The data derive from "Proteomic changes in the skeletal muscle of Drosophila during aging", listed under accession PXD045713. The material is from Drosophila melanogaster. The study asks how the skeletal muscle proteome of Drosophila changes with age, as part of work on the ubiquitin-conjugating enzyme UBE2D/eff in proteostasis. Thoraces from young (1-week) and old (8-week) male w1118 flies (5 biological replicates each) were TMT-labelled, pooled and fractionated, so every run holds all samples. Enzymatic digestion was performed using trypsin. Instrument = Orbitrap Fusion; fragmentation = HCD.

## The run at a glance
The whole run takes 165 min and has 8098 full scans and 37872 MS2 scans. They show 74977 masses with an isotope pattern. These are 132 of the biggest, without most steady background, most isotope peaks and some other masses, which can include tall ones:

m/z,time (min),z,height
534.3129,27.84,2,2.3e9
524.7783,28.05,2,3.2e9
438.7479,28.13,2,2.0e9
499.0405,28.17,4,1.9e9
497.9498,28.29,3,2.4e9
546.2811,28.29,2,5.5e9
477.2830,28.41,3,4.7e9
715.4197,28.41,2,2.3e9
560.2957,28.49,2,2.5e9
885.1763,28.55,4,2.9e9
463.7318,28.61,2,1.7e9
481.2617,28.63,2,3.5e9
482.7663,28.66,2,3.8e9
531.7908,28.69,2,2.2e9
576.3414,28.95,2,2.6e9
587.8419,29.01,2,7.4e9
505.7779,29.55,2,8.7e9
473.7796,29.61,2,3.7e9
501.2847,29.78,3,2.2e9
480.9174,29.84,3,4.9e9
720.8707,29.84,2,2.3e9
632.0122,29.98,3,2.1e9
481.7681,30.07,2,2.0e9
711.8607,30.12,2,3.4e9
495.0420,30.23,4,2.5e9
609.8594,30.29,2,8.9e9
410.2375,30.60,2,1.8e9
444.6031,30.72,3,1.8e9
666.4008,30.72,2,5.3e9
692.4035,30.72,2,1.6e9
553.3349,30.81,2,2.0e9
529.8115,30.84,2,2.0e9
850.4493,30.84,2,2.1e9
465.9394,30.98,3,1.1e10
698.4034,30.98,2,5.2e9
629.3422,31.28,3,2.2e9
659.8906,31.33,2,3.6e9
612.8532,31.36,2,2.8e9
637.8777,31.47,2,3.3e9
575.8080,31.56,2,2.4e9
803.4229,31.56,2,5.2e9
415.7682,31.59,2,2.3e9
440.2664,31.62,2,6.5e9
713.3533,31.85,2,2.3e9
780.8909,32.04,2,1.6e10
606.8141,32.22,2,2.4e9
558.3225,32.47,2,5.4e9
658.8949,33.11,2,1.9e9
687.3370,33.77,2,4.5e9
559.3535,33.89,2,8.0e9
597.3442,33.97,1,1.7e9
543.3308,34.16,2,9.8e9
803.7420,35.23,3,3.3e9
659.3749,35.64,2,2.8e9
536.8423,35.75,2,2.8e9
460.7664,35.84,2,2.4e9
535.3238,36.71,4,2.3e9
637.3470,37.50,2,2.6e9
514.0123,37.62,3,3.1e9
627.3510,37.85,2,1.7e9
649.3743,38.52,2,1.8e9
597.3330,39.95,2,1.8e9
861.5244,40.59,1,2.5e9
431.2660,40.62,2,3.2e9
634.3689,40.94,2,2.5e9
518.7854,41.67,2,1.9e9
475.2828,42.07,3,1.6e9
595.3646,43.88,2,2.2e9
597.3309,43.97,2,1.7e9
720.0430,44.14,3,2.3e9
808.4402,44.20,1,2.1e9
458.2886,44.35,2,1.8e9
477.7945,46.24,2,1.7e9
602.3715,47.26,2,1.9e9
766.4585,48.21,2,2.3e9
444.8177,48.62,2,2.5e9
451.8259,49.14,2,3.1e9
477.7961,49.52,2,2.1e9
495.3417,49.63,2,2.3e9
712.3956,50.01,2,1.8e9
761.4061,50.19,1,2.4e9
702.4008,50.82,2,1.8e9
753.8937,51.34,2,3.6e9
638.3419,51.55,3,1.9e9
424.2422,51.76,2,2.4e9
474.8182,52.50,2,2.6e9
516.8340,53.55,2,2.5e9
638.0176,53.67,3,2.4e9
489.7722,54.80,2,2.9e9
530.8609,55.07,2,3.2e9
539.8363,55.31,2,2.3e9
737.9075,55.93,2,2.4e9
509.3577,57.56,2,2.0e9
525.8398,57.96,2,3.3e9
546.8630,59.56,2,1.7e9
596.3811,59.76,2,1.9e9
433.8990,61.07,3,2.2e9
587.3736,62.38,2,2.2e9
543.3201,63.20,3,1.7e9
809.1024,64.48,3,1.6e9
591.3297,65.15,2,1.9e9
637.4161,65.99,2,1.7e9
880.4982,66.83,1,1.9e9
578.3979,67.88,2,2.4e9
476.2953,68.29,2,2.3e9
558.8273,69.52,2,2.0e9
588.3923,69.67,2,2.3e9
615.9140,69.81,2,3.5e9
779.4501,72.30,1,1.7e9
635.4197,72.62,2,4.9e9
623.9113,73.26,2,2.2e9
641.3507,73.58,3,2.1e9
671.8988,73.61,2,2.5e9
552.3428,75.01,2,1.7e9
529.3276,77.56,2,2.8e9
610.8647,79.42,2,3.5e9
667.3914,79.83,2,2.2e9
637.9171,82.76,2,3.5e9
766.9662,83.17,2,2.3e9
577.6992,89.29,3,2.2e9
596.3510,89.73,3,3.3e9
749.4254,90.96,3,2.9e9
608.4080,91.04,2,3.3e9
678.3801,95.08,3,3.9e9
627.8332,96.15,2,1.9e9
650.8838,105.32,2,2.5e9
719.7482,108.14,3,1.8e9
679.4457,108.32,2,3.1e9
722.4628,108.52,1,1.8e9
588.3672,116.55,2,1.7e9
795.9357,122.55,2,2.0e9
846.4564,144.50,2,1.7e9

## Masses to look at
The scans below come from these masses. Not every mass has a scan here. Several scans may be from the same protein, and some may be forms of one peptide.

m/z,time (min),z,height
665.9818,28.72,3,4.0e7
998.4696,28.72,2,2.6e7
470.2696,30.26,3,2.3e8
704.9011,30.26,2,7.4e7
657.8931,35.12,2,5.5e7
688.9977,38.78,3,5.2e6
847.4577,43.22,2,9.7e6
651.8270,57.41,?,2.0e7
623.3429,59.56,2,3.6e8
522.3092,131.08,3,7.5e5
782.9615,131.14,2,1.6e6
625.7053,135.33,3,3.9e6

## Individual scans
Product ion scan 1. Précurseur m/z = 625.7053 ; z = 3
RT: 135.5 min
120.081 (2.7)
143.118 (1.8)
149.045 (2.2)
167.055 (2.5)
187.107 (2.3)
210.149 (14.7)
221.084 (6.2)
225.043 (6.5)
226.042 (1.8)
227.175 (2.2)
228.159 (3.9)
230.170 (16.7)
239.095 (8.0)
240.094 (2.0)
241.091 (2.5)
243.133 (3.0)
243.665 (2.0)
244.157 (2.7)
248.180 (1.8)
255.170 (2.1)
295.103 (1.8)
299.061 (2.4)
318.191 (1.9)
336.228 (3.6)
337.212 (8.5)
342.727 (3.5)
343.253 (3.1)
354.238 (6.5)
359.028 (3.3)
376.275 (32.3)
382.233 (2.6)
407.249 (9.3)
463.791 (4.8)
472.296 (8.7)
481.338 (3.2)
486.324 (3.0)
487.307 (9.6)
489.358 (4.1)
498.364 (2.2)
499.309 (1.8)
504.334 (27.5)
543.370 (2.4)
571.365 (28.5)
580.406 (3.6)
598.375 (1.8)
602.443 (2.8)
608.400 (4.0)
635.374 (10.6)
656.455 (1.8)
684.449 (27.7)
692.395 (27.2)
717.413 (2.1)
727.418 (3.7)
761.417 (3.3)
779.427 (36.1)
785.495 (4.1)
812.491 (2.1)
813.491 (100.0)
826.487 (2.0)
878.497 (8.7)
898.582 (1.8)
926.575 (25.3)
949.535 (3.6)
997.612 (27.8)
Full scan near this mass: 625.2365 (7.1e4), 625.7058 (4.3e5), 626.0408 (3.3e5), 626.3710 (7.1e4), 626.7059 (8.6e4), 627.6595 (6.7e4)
What each peak is:
m/z 376.275: y(1) +K[TMT6plex]
m/z 504.334: y(2) +Q
m/z 635.374: y(3) +M
m/z 318.191: y(3)++
m/z 692.395: y(4) +G
m/z 779.427: y(5) +S
m/z 878.497: y(6) +V
m/z 949.535: y(7) +A
m/z 343.253: b(1) +[TMT6plex]-L
m/z 472.296: b(2) +E
m/z 571.365: b(3) +V
m/z 684.449: b(4) +I
m/z 813.491: b(5) +E
m/z 926.575: b(6) +L
m/z 997.612: b(7) +A
m/z 486.324: y(2)-H2O
m/z 487.307: y(2)-NH3
m/z 244.157: y(2)-NH3++
m/z 761.417: y(5)-H2O
m/z 543.370: a(3)
m/z 656.455: a(4)
m/z 785.495: a(5)
m/z 898.582: a(6)
m/z 187.107: int. VS
m/z 243.133: int. IE
m/z 230.170: intact tag
Candidates:
* [TMT6plex]-LEVIELAVSGMQK[TMT6plex] (high)

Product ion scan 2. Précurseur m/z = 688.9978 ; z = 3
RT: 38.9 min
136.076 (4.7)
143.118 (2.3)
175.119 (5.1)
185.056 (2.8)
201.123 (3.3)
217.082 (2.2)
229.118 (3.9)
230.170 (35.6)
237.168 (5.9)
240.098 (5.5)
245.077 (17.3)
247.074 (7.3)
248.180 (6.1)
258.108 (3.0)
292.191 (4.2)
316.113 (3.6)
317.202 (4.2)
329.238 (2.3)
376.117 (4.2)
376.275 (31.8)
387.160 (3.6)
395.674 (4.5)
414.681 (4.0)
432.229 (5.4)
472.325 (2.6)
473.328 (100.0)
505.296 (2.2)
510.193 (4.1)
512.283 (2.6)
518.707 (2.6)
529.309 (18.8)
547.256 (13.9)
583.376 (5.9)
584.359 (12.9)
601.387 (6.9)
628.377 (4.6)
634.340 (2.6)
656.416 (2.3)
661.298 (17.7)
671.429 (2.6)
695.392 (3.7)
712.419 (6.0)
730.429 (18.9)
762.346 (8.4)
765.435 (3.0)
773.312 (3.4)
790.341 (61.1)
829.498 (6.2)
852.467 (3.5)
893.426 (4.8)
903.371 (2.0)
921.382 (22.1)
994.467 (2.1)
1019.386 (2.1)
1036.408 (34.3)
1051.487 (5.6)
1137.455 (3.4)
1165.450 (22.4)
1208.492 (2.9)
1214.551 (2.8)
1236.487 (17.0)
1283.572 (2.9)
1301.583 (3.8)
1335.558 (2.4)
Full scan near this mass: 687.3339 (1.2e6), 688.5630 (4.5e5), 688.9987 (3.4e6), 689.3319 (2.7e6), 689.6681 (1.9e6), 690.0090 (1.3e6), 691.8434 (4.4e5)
What each peak is:
m/z 376.275: y(1) +K[TMT6plex]
m/z 473.328: y(2) +P
m/z 237.168: y(2)++
m/z 601.387: y(3) +Q
m/z 730.429: y(4) +E
m/z 829.498: y(5) +V
m/z 317.202: b(1) +[TMT6plex]-S
m/z 432.229: b(2) +D
m/z 547.256: b(3) +D
m/z 661.298: b(4) +N
m/z 790.341: b(5) +E
m/z 921.382: b(6) +M
m/z 1036.408: b(7) +D
m/z 1165.450: b(8) +E
m/z 1236.487: b(9) +A
m/z 1335.558: b(10) +V
m/z 583.376: y(3)-H2O
m/z 584.359: y(3)-NH3
m/z 712.419: y(4)-H2O
m/z 773.312: b(5)-NH3
m/z 903.371: b(6)-H2O
m/z 1019.386: b(7)-NH3
m/z 762.346: a(5)
m/z 1137.455: a(8)
m/z 1208.492: a(9)
m/z 201.123: int. VE-CO
m/z 217.082: int. DE-CO
m/z 229.118: int. VE
m/z 240.098: int. EQ-H2O
m/z 245.077: int. DE
m/z 247.074: int. MD
m/z 258.108: int. EQ
m/z 316.113: int. DEA
m/z 376.117: int. EMD
m/z 230.170: intact tag
Candidates:
* [TMT6plex]-SDDNEMDEAVEQPK[TMT6plex] (high)

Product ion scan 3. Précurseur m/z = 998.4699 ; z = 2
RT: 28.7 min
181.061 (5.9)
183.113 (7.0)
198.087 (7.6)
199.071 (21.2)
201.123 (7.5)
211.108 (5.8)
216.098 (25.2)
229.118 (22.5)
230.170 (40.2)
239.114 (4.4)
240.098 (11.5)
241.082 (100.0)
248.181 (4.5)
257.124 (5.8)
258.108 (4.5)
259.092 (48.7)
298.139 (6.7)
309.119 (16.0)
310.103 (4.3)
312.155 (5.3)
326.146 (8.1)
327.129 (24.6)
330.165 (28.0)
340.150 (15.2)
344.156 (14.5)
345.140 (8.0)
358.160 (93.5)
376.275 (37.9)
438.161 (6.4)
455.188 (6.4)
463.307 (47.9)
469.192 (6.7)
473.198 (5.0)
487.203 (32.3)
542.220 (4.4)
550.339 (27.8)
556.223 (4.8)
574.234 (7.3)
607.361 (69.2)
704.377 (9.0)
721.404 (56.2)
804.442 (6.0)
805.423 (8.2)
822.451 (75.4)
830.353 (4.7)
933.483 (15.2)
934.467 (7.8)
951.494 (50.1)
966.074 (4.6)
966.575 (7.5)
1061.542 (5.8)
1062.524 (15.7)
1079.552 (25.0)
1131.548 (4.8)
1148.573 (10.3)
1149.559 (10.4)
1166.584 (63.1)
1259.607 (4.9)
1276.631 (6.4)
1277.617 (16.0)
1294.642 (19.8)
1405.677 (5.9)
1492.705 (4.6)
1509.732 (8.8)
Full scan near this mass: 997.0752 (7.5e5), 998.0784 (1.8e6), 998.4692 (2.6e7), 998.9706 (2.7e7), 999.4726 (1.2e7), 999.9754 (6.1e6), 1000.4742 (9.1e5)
What each peak is:
m/z 376.275: y(1) +K[TMT6plex]
m/z 463.307: y(2) +S
m/z 550.339: y(3) +S
m/z 607.361: y(4) +G
m/z 721.404: y(5) +N
m/z 822.451: y(6) +T
m/z 951.494: y(7) +E
m/z 1079.552: y(8) +Q
m/z 1166.584: y(9) +S
m/z 1294.642: y(10) +Q
m/z 1509.732: y(12) +SQ
m/z 259.092: b(2) +[Acetyl]-SE
m/z 358.160: b(3) +V
m/z 487.203: b(4) +E
m/z 574.234: b(5) +S
m/z 830.353: b(7) +QQ
m/z 704.377: y(5)-NH3
m/z 804.442: y(6)-H2O
m/z 805.423: y(6)-NH3
m/z 933.483: y(7)-H2O
m/z 934.467: y(7)-NH3
m/z 1061.542: y(8)-H2O
m/z 1062.524: y(8)-NH3
m/z 1148.573: y(9)-H2O
m/z 1149.559: y(9)-NH3
m/z 1276.631: y(10)-H2O
m/z 1277.617: y(10)-NH3
m/z 1405.677: y(11)-NH3
m/z 1492.705: y(12)-NH3
m/z 241.082: b(2)-H2O
m/z 340.150: b(3)-H2O
m/z 469.192: b(4)-H2O
m/z 556.223: b(5)-H2O
m/z 330.165: a(3)
m/z 198.087: int. SQ-H2O
m/z 201.123: int. EV-CO
m/z 211.108: int. EV-H2O
m/z 216.098: int. SQ
m/z 229.118: int. EV
m/z 240.098: int. QE-H2O
m/z 257.124: int. QQ
m/z 258.108: int. QE
m/z 326.146: int. SQQ-H2O
m/z 327.129: int. ESQ-H2O
m/z 344.156: int. SQQ
m/z 345.140: int. ESQ
m/z 473.198: int. ESQQ
m/z 230.170: intact tag
Candidates:
* [Acetyl]-SEVESQQSQETNGSSK[TMT6plex] (high)

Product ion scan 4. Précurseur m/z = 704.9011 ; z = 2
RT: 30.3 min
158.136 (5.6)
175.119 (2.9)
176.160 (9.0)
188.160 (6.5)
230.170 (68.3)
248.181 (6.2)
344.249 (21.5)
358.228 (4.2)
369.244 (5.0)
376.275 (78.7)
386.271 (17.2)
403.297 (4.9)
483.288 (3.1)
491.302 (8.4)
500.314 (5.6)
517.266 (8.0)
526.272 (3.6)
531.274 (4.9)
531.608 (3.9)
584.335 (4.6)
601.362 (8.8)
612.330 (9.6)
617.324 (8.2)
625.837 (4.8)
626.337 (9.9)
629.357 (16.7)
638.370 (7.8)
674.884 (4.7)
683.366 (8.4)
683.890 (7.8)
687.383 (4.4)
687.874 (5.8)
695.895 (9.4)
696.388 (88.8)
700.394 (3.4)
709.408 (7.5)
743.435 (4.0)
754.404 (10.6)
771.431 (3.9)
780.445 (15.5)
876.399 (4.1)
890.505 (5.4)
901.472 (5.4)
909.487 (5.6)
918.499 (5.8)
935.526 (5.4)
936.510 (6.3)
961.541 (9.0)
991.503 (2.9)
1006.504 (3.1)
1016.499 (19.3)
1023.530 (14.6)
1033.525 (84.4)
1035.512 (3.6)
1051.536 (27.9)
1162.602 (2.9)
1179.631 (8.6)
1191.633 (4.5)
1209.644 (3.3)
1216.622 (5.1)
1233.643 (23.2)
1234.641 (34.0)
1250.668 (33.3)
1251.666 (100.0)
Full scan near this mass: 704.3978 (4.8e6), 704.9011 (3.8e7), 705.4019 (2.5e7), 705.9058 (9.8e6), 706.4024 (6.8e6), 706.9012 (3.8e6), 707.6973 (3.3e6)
What each peak is:
m/z 376.275: y(1) +K[TMT6plex]
m/z 491.302: y(2) +D
m/z 638.370: y(3) +F
m/z 709.408: y(4) +A
m/z 780.445: y(5) +A
m/z 909.487: y(6) +E
m/z 1023.530: y(7) +N
m/z 386.271: b(1) +[TMT6plex]-R
m/z 500.314: b(2) +N
m/z 629.357: b(3) +E
m/z 700.394: b(4) +A
m/z 771.431: b(5) +A
m/z 918.499: b(6) +F
m/z 1033.525: b(7) +D
m/z 517.266: b(7)++
m/z 1006.504: y(7)-NH3
m/z 483.288: b(2)-NH3
m/z 612.330: b(3)-NH3
m/z 683.366: b(4)-NH3
m/z 754.404: b(5)-NH3
m/z 901.472: b(6)-NH3
m/z 1016.499: b(7)-NH3
m/z 601.362: a(3)
m/z 743.435: a(5)
m/z 890.505: a(6)
m/z 695.895: p-H2O++
m/z 696.388: p-NH3++
m/z 230.170: intact tag
Candidates:
* [TMT6plex]-RNEAAFDK[TMT6plex] (high)

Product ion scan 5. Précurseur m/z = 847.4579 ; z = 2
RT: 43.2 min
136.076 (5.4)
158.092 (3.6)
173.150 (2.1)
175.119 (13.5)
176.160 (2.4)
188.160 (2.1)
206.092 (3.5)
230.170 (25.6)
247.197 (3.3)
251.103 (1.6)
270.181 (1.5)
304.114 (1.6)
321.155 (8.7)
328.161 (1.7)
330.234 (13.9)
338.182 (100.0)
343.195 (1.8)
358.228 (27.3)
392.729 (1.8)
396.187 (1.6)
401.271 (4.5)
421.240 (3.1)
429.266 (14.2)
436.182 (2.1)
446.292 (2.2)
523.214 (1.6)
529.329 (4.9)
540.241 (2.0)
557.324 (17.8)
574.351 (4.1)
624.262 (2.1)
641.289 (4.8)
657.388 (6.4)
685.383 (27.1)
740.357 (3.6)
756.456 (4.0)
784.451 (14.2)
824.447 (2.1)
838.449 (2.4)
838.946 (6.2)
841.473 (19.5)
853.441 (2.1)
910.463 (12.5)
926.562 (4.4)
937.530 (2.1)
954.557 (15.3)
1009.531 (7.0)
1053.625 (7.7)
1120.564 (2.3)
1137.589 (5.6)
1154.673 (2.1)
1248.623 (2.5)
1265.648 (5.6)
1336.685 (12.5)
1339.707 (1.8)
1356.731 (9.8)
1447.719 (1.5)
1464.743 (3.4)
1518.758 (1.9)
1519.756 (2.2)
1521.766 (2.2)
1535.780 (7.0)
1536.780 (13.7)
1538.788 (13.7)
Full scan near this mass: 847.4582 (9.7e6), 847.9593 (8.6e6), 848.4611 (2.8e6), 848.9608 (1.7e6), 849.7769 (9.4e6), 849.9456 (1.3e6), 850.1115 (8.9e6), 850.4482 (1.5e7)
What each peak is:
m/z 175.119: y(1) +R
m/z 338.182: y(2) +Y
m/z 540.241: y(4) +SD
m/z 641.289: y(5) +T
m/z 740.357: y(6) +V
m/z 853.441: y(7) +L
m/z 910.463: y(8) +G
m/z 1009.531: y(9) +V
m/z 1137.589: y(10) +Q
m/z 1265.648: y(11) +Q
m/z 1336.685: y(12) +A
m/z 358.228: b(1) +[TMT6plex]-Q
m/z 429.266: b(2) +A
m/z 557.324: b(3) +Q
m/z 685.383: b(4) +Q
m/z 784.451: b(5) +V
m/z 841.473: b(6) +G
m/z 954.557: b(7) +L
m/z 1053.625: b(8) +V
m/z 1154.673: b(9) +T
m/z 1356.731: b(11) +SD
m/z 158.092: y(1)-NH3
m/z 321.155: y(2)-NH3
m/z 436.182: y(3)-NH3
m/z 523.214: y(4)-NH3
m/z 624.262: y(5)-NH3
m/z 1120.564: y(10)-NH3
m/z 1248.623: y(11)-NH3
m/z 824.447: b(6)-NH3
m/z 937.530: b(7)-NH3
m/z 1339.707: b(11)-NH3
m/z 330.234: a(1)
m/z 401.271: a(2)
m/z 529.329: a(3)
m/z 657.388: a(4)
m/z 756.456: a(5)
m/z 926.562: a(7)
m/z 838.449: p-H2O++
m/z 838.946: p-NH3++
m/z 270.181: int. VGL
m/z 304.114: int. TSD
m/z 328.161: int. AQQ
m/z 136.076: immonium Y
m/z 230.170: intact tag
Candidates:
* [TMT6plex]-QAQQVGLVTSDYR (high)

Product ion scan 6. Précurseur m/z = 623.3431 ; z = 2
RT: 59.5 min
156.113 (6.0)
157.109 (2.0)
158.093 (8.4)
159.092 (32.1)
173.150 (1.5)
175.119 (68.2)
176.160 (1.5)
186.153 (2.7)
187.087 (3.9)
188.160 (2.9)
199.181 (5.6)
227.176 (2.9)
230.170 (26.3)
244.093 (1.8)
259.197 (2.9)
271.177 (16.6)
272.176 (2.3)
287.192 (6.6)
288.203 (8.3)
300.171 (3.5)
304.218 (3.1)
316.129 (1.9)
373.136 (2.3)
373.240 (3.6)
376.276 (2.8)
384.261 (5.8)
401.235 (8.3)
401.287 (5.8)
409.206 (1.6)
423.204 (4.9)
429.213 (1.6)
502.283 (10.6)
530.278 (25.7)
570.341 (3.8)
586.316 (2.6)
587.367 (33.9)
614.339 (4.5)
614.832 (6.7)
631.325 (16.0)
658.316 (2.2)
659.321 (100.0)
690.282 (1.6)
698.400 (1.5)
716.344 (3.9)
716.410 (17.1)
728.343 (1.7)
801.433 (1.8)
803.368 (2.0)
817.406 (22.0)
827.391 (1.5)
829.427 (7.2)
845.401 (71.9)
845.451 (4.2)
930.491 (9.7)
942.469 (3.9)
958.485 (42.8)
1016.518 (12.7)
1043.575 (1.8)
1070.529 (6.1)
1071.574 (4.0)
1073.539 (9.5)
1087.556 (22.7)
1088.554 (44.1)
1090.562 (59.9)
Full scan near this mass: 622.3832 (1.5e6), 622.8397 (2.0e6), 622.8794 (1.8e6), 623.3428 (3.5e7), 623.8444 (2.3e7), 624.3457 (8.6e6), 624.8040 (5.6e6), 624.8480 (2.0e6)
What each peak is:
m/z 175.119: y(1) +R
m/z 288.203: y(2) +I
m/z 401.287: y(3) +L
m/z 587.367: y(4) +W
m/z 716.410: y(5) +E
m/z 845.451: y(6) +E
m/z 287.192: b(1) +[TMT6plex]-G
m/z 401.235: b(2) +N
m/z 530.278: b(3) +E
m/z 659.321: b(4) +E
m/z 845.401: b(5) +W
m/z 958.485: b(6) +L
m/z 1071.574: b(7) +I
m/z 157.109: y(1)-H2O
m/z 158.093: y(1)-NH3
m/z 271.177: y(2)-NH3
m/z 384.261: y(3)-NH3
m/z 570.341: y(4)-NH3
m/z 698.400: y(5)-H2O
m/z 942.469: y(7)-NH3
m/z 827.391: b(5)-H2O
m/z 259.197: a(1)
m/z 373.240: a(2)
m/z 502.283: a(3)
m/z 631.325: a(4)
m/z 817.406: a(5)
m/z 930.491: a(6)
m/z 1043.575: a(7)
m/z 614.339: p-H2O++
m/z 614.832: p-NH3++
m/z 199.181: int. LI-CO
m/z 227.176: int. LI
m/z 244.093: int. NE
m/z 272.176: int. WL-CO
m/z 300.171: int. WL
m/z 316.129: int. EW
m/z 373.136: int. NEE
m/z 429.213: int. EWL
m/z 159.092: immonium W
m/z 230.170: intact tag
Candidates:
* [TMT6plex]-GNEEWLIR (high)

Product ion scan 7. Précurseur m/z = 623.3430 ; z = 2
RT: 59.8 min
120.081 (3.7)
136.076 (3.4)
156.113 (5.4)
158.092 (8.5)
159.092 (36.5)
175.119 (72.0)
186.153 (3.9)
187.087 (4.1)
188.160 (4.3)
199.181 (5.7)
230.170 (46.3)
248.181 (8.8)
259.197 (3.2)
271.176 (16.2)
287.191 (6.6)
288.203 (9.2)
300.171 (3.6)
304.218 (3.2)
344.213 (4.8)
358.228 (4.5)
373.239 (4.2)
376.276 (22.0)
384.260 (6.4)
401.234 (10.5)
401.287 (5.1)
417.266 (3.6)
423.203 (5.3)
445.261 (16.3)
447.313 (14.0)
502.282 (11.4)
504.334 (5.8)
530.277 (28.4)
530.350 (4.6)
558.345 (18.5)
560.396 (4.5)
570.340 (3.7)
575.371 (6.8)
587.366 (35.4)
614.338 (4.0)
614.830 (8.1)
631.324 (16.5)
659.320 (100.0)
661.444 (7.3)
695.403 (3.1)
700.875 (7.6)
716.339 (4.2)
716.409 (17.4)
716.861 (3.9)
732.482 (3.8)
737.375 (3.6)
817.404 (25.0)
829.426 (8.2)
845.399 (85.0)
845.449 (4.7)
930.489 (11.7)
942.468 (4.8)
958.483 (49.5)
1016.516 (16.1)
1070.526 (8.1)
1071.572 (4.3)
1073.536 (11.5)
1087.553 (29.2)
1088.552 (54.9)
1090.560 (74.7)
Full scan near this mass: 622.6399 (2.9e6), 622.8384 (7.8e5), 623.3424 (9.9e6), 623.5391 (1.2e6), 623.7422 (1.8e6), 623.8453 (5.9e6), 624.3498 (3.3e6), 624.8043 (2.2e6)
The same precursor as scan 6 and at about the same time. Shared peaks include that scan's b(6), b(7), y(1), y(2), y(3), y(4), y(5) and y(6).
What each peak is:
m/z 175.119: y(1) +R
m/z 288.203: y(2) +I
m/z 401.287: y(3) +L
m/z 587.366: y(4) +W
m/z 716.409: y(5) +E
m/z 845.449: y(6) +E
m/z 287.191: b(1) +[TMT6plex]-G
m/z 401.234: b(2) +N
m/z 530.277: b(3) +E
m/z 659.320: b(4) +E
m/z 845.399: b(5) +W
m/z 958.483: b(6) +L
m/z 1071.572: b(7) +I
m/z 158.092: y(1)-NH3
m/z 271.176: y(2)-NH3
m/z 384.260: y(3)-NH3
m/z 570.340: y(4)-NH3
m/z 942.468: y(7)-NH3
m/z 259.197: a(1)
m/z 373.239: a(2)
m/z 502.282: a(3)
m/z 631.324: a(4)
m/z 817.404: a(5)
m/z 930.489: a(6)
m/z 614.338: p-H2O++
m/z 614.830: p-NH3++
m/z 300.171: int. WL
m/z 159.092: immonium W
m/z 230.170: intact tag
Candidates:
* [TMT6plex]-GNEEWLIR (high)

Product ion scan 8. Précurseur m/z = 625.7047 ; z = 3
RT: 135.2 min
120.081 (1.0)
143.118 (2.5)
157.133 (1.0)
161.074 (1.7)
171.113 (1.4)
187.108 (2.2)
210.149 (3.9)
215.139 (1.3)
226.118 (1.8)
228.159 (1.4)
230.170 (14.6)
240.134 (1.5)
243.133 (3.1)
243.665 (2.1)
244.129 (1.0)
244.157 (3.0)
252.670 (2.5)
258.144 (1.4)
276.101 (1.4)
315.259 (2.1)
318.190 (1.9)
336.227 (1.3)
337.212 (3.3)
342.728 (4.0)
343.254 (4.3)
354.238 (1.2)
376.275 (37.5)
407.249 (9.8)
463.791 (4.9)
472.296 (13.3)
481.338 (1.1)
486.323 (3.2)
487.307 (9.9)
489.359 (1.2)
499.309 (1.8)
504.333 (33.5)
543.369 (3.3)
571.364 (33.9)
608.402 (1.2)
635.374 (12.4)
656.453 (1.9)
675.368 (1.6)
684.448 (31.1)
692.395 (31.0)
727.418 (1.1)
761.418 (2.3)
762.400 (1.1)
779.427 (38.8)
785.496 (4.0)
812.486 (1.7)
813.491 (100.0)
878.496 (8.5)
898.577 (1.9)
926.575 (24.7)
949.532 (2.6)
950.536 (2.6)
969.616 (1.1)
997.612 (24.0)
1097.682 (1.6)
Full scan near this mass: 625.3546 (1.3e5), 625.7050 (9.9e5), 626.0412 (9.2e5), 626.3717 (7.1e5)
The same precursor as scan 1 and at about the same time. The peaks in common include scan 1's y(1), y(2), y(3), y(3)++, y(4), y(5), y(6) and y(7).
What each peak is:
m/z 376.275: y(1) +K[TMT6plex]
m/z 504.333: y(2) +Q
m/z 252.670: y(2)++
m/z 635.374: y(3) +M
m/z 318.190: y(3)++
m/z 692.395: y(4) +G
m/z 779.427: y(5) +S
m/z 878.496: y(6) +V
m/z 949.532: y(7) +A
m/z 343.254: b(1) +[TMT6plex]-L
m/z 472.296: b(2) +E
m/z 571.364: b(3) +V
m/z 684.448: b(4) +I
m/z 813.491: b(5) +E
m/z 926.575: b(6) +L
m/z 997.612: b(7) +A
m/z 486.323: y(2)-H2O
m/z 487.307: y(2)-NH3
m/z 244.157: y(2)-NH3++
m/z 675.368: y(4)-NH3
m/z 761.418: y(5)-H2O
m/z 762.400: y(5)-NH3
m/z 315.259: a(1)
m/z 543.369: a(3)
m/z 656.453: a(4)
m/z 785.496: a(5)
m/z 898.577: a(6)
m/z 969.616: a(7)
m/z 143.118: int. AV-CO
m/z 171.113: int. AV
m/z 187.108: int. VS
m/z 215.139: int. IE-CO
m/z 226.118: int. VSG-H2O
m/z 240.134: int. AVS-H2O
m/z 243.133: int. IE
m/z 244.129: int. VSG
m/z 258.144: int. AVS
m/z 276.101: int. SGM
m/z 230.170: intact tag
m/z 950.536: y(7) isotope
Candidates:
* [TMT6plex]-LEVIELAVSGMQK[TMT6plex] (high)

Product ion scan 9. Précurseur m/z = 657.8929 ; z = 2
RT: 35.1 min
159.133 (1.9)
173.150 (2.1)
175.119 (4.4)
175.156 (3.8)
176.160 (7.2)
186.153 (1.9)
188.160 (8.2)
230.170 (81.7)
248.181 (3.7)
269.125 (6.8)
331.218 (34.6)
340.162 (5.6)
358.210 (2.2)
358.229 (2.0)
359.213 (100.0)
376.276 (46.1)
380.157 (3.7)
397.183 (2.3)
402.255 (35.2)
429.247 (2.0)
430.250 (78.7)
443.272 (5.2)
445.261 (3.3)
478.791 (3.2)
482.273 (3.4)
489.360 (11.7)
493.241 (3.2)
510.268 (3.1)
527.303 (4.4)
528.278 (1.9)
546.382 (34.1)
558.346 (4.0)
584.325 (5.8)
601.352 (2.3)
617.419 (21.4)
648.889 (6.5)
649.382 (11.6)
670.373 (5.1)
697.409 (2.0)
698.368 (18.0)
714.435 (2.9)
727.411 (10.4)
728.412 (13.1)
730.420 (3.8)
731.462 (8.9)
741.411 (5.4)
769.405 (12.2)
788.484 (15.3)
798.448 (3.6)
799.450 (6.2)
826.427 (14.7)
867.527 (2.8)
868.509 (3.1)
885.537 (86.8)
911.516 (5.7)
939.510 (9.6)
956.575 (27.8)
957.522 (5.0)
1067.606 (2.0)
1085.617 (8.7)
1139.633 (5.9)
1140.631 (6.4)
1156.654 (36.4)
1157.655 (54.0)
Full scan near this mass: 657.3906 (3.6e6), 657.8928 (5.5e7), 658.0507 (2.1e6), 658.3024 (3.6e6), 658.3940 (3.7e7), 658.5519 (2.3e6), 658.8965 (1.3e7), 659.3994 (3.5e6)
What each peak is:
m/z 376.276: y(1) +K[TMT6plex]
m/z 489.360: y(2) +L
m/z 546.382: y(3) +G
m/z 617.419: y(4) +A
m/z 731.462: y(5) +N
m/z 788.484: y(6) +G
m/z 885.537: y(7) +P
m/z 443.272: y(7)++
m/z 956.575: y(8) +A
m/z 478.791: y(8)++
m/z 359.213: b(1) +[TMT6plex]-E
m/z 430.250: b(2) +A
m/z 527.303: b(3) +P
m/z 584.325: b(4) +G
m/z 698.368: b(5) +N
m/z 769.405: b(6) +A
m/z 826.427: b(7) +G
m/z 939.510: b(8) +L
m/z 714.435: y(5)-NH3
m/z 868.509: y(7)-NH3
m/z 331.218: a(1)
m/z 402.255: a(2)
m/z 670.373: a(5)
m/z 741.411: a(6)
m/z 911.516: a(8)
m/z 648.889: p-H2O++
m/z 649.382: p-NH3++
m/z 269.125: int. PGN
m/z 340.162: int. APGN
m/z 397.183: int. PGNAG
m/z 510.268: int. PGNAGL
m/z 230.170: intact tag
Candidates:
* [TMT6plex]-EAPGNAGLK[TMT6plex] (high)

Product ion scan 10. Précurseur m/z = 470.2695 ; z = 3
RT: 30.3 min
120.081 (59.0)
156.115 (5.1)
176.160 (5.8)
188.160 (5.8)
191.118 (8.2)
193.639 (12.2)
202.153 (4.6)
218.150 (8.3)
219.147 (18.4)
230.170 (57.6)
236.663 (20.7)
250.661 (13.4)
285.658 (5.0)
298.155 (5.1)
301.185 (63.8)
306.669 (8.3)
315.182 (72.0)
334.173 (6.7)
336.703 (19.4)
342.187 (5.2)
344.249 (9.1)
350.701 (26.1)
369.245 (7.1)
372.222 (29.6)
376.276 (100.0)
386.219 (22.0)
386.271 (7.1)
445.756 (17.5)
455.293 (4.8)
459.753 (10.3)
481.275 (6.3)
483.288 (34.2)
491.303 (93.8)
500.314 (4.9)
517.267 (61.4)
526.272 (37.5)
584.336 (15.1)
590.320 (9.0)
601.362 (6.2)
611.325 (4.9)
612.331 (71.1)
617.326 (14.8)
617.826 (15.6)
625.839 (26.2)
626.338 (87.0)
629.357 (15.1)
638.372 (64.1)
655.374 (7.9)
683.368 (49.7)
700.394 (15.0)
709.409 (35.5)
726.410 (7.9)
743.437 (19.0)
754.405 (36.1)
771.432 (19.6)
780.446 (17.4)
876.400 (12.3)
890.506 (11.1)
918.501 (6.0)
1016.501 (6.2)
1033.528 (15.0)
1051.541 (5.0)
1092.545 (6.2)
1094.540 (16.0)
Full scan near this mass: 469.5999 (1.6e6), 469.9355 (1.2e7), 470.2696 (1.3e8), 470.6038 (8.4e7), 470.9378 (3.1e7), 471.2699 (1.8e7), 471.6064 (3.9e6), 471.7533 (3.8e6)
Same neutral mass as scan 4, in a different charge state and at about the same time. Shared peaks include scan 4's b(6), b(7), b(7)++, y(1), y(2), y(3), y(4) and y(5).
What each peak is:
m/z 376.276: y(1) +K[TMT6plex]
m/z 491.303: y(2) +D
m/z 638.372: y(3) +F
m/z 709.409: y(4) +A
m/z 780.446: y(5) +A
m/z 386.271: b(1) +[TMT6plex]-R
m/z 193.639: b(1)++
m/z 500.314: b(2) +N
m/z 250.661: b(2)++
m/z 629.357: b(3) +E
m/z 315.182: b(3)++
m/z 700.394: b(4) +A
m/z 350.701: b(4)++
m/z 771.432: b(5) +A
m/z 386.219: b(5)++
m/z 918.501: b(6) +F
m/z 459.753: b(6)++
m/z 1033.528: b(7) +D
m/z 517.267: b(7)++
m/z 483.288: b(2)-NH3
m/z 612.331: b(3)-NH3
m/z 306.669: b(3)-NH3++
m/z 683.368: b(4)-NH3
m/z 342.187: b(4)-NH3++
m/z 754.405: b(5)-NH3
m/z 1016.501: b(7)-NH3
m/z 601.362: a(3)
m/z 743.437: a(5)
m/z 890.506: a(6)
m/z 120.081: immonium F
m/z 230.170: intact tag
Candidates:
* [TMT6plex]-RNEAAFDK[TMT6plex] (high)

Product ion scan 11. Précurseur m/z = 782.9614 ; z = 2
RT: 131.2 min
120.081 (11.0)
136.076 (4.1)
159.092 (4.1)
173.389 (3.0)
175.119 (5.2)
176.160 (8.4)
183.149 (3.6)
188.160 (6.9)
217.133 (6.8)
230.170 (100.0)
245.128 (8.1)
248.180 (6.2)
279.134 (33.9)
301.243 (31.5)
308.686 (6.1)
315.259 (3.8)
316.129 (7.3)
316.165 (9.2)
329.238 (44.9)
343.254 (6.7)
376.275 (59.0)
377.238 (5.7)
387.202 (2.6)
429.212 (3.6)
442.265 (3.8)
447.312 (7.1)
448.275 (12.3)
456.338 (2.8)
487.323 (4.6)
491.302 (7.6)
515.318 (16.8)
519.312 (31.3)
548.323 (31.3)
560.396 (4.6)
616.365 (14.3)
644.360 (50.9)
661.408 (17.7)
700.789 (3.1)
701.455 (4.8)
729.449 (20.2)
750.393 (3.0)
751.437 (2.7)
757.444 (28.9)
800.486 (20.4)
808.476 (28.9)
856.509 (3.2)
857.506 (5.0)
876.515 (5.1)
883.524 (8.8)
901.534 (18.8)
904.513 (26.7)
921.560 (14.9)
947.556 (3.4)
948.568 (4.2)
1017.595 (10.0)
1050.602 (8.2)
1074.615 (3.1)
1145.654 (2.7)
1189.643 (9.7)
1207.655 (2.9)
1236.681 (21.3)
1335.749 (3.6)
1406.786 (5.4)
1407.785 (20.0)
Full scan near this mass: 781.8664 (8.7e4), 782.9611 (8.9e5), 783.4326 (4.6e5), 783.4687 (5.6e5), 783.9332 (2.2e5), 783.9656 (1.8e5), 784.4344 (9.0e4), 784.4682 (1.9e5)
What each peak is:
m/z 376.275: y(1) +K[TMT6plex]
m/z 491.302: y(2) +D
m/z 548.323: y(3) +G
m/z 661.408: y(4) +I
m/z 808.476: y(5) +F
m/z 921.560: y(6) +I
m/z 1050.602: y(7) +E
m/z 1236.681: y(8) +W
m/z 329.238: b(1) +[TMT6plex]-V
m/z 515.318: b(2) +W
m/z 644.360: b(3) +E
m/z 757.444: b(4) +I
m/z 904.513: b(5) +F
m/z 1017.595: b(6) +I
m/z 1074.615: b(7) +G
m/z 1189.643: b(8) +D
m/z 301.243: a(1)
m/z 487.323: a(2)
m/z 616.365: a(3)
m/z 729.449: a(4)
m/z 876.515: a(5)
m/z 316.129: int. WE
m/z 429.212: int. WEI
m/z 120.081: immonium F
m/z 159.092: immonium W
m/z 230.170: intact tag
Candidates:
* [TMT6plex]-VWEIFIGDK[TMT6plex] (high)

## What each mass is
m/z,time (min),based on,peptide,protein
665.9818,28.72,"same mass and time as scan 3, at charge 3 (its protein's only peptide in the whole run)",[Acetyl]-SEVESQQSQETNGSSK[TMT6plex],Clic (rests on one peptide)
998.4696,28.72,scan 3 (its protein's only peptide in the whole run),[Acetyl]-SEVESQQSQETNGSSK[TMT6plex],Clic (rests on one peptide)
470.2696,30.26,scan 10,[TMT6plex]-RNEAAFDK[TMT6plex],Gnmt
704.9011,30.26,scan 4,[TMT6plex]-RNEAAFDK[TMT6plex],Gnmt
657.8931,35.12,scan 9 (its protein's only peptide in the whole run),[TMT6plex]-EAPGNAGLK[TMT6plex],Carboxylic ester hydrolase (Q9Y141) (rests on one peptide)
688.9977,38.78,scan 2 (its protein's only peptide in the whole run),[TMT6plex]-SDDNEMDEAVEQPK[TMT6plex],CG2691 (rests on one peptide)
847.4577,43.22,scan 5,[TMT6plex]-QAQQVGLVTSDYR,Grik
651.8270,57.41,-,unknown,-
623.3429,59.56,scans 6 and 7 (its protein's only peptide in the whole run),[TMT6plex]-GNEEWLIR,LD41874p (Q9VIW5) (rests on one peptide)
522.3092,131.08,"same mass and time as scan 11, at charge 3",[TMT6plex]-VWEIFIGDK[TMT6plex],Gnmt
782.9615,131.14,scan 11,[TMT6plex]-VWEIFIGDK[TMT6plex],Gnmt
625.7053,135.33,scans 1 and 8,[TMT6plex]-LEVIELAVSGMQK[TMT6plex],Grik

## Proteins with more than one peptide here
- Scans 1, 5 and 8: 2 peptides of Grik, isoform C (Grik, A0A0B4KHJ0). These scans cover residues 229-241 and 369-381 of its 907 residues.
- Scans 4, 10 and 11: 2 peptides of Glycine N-methyltransferase (Gnmt, Q9VG42). These scans cover residues 33-41 and 106-113 of its 289 residues.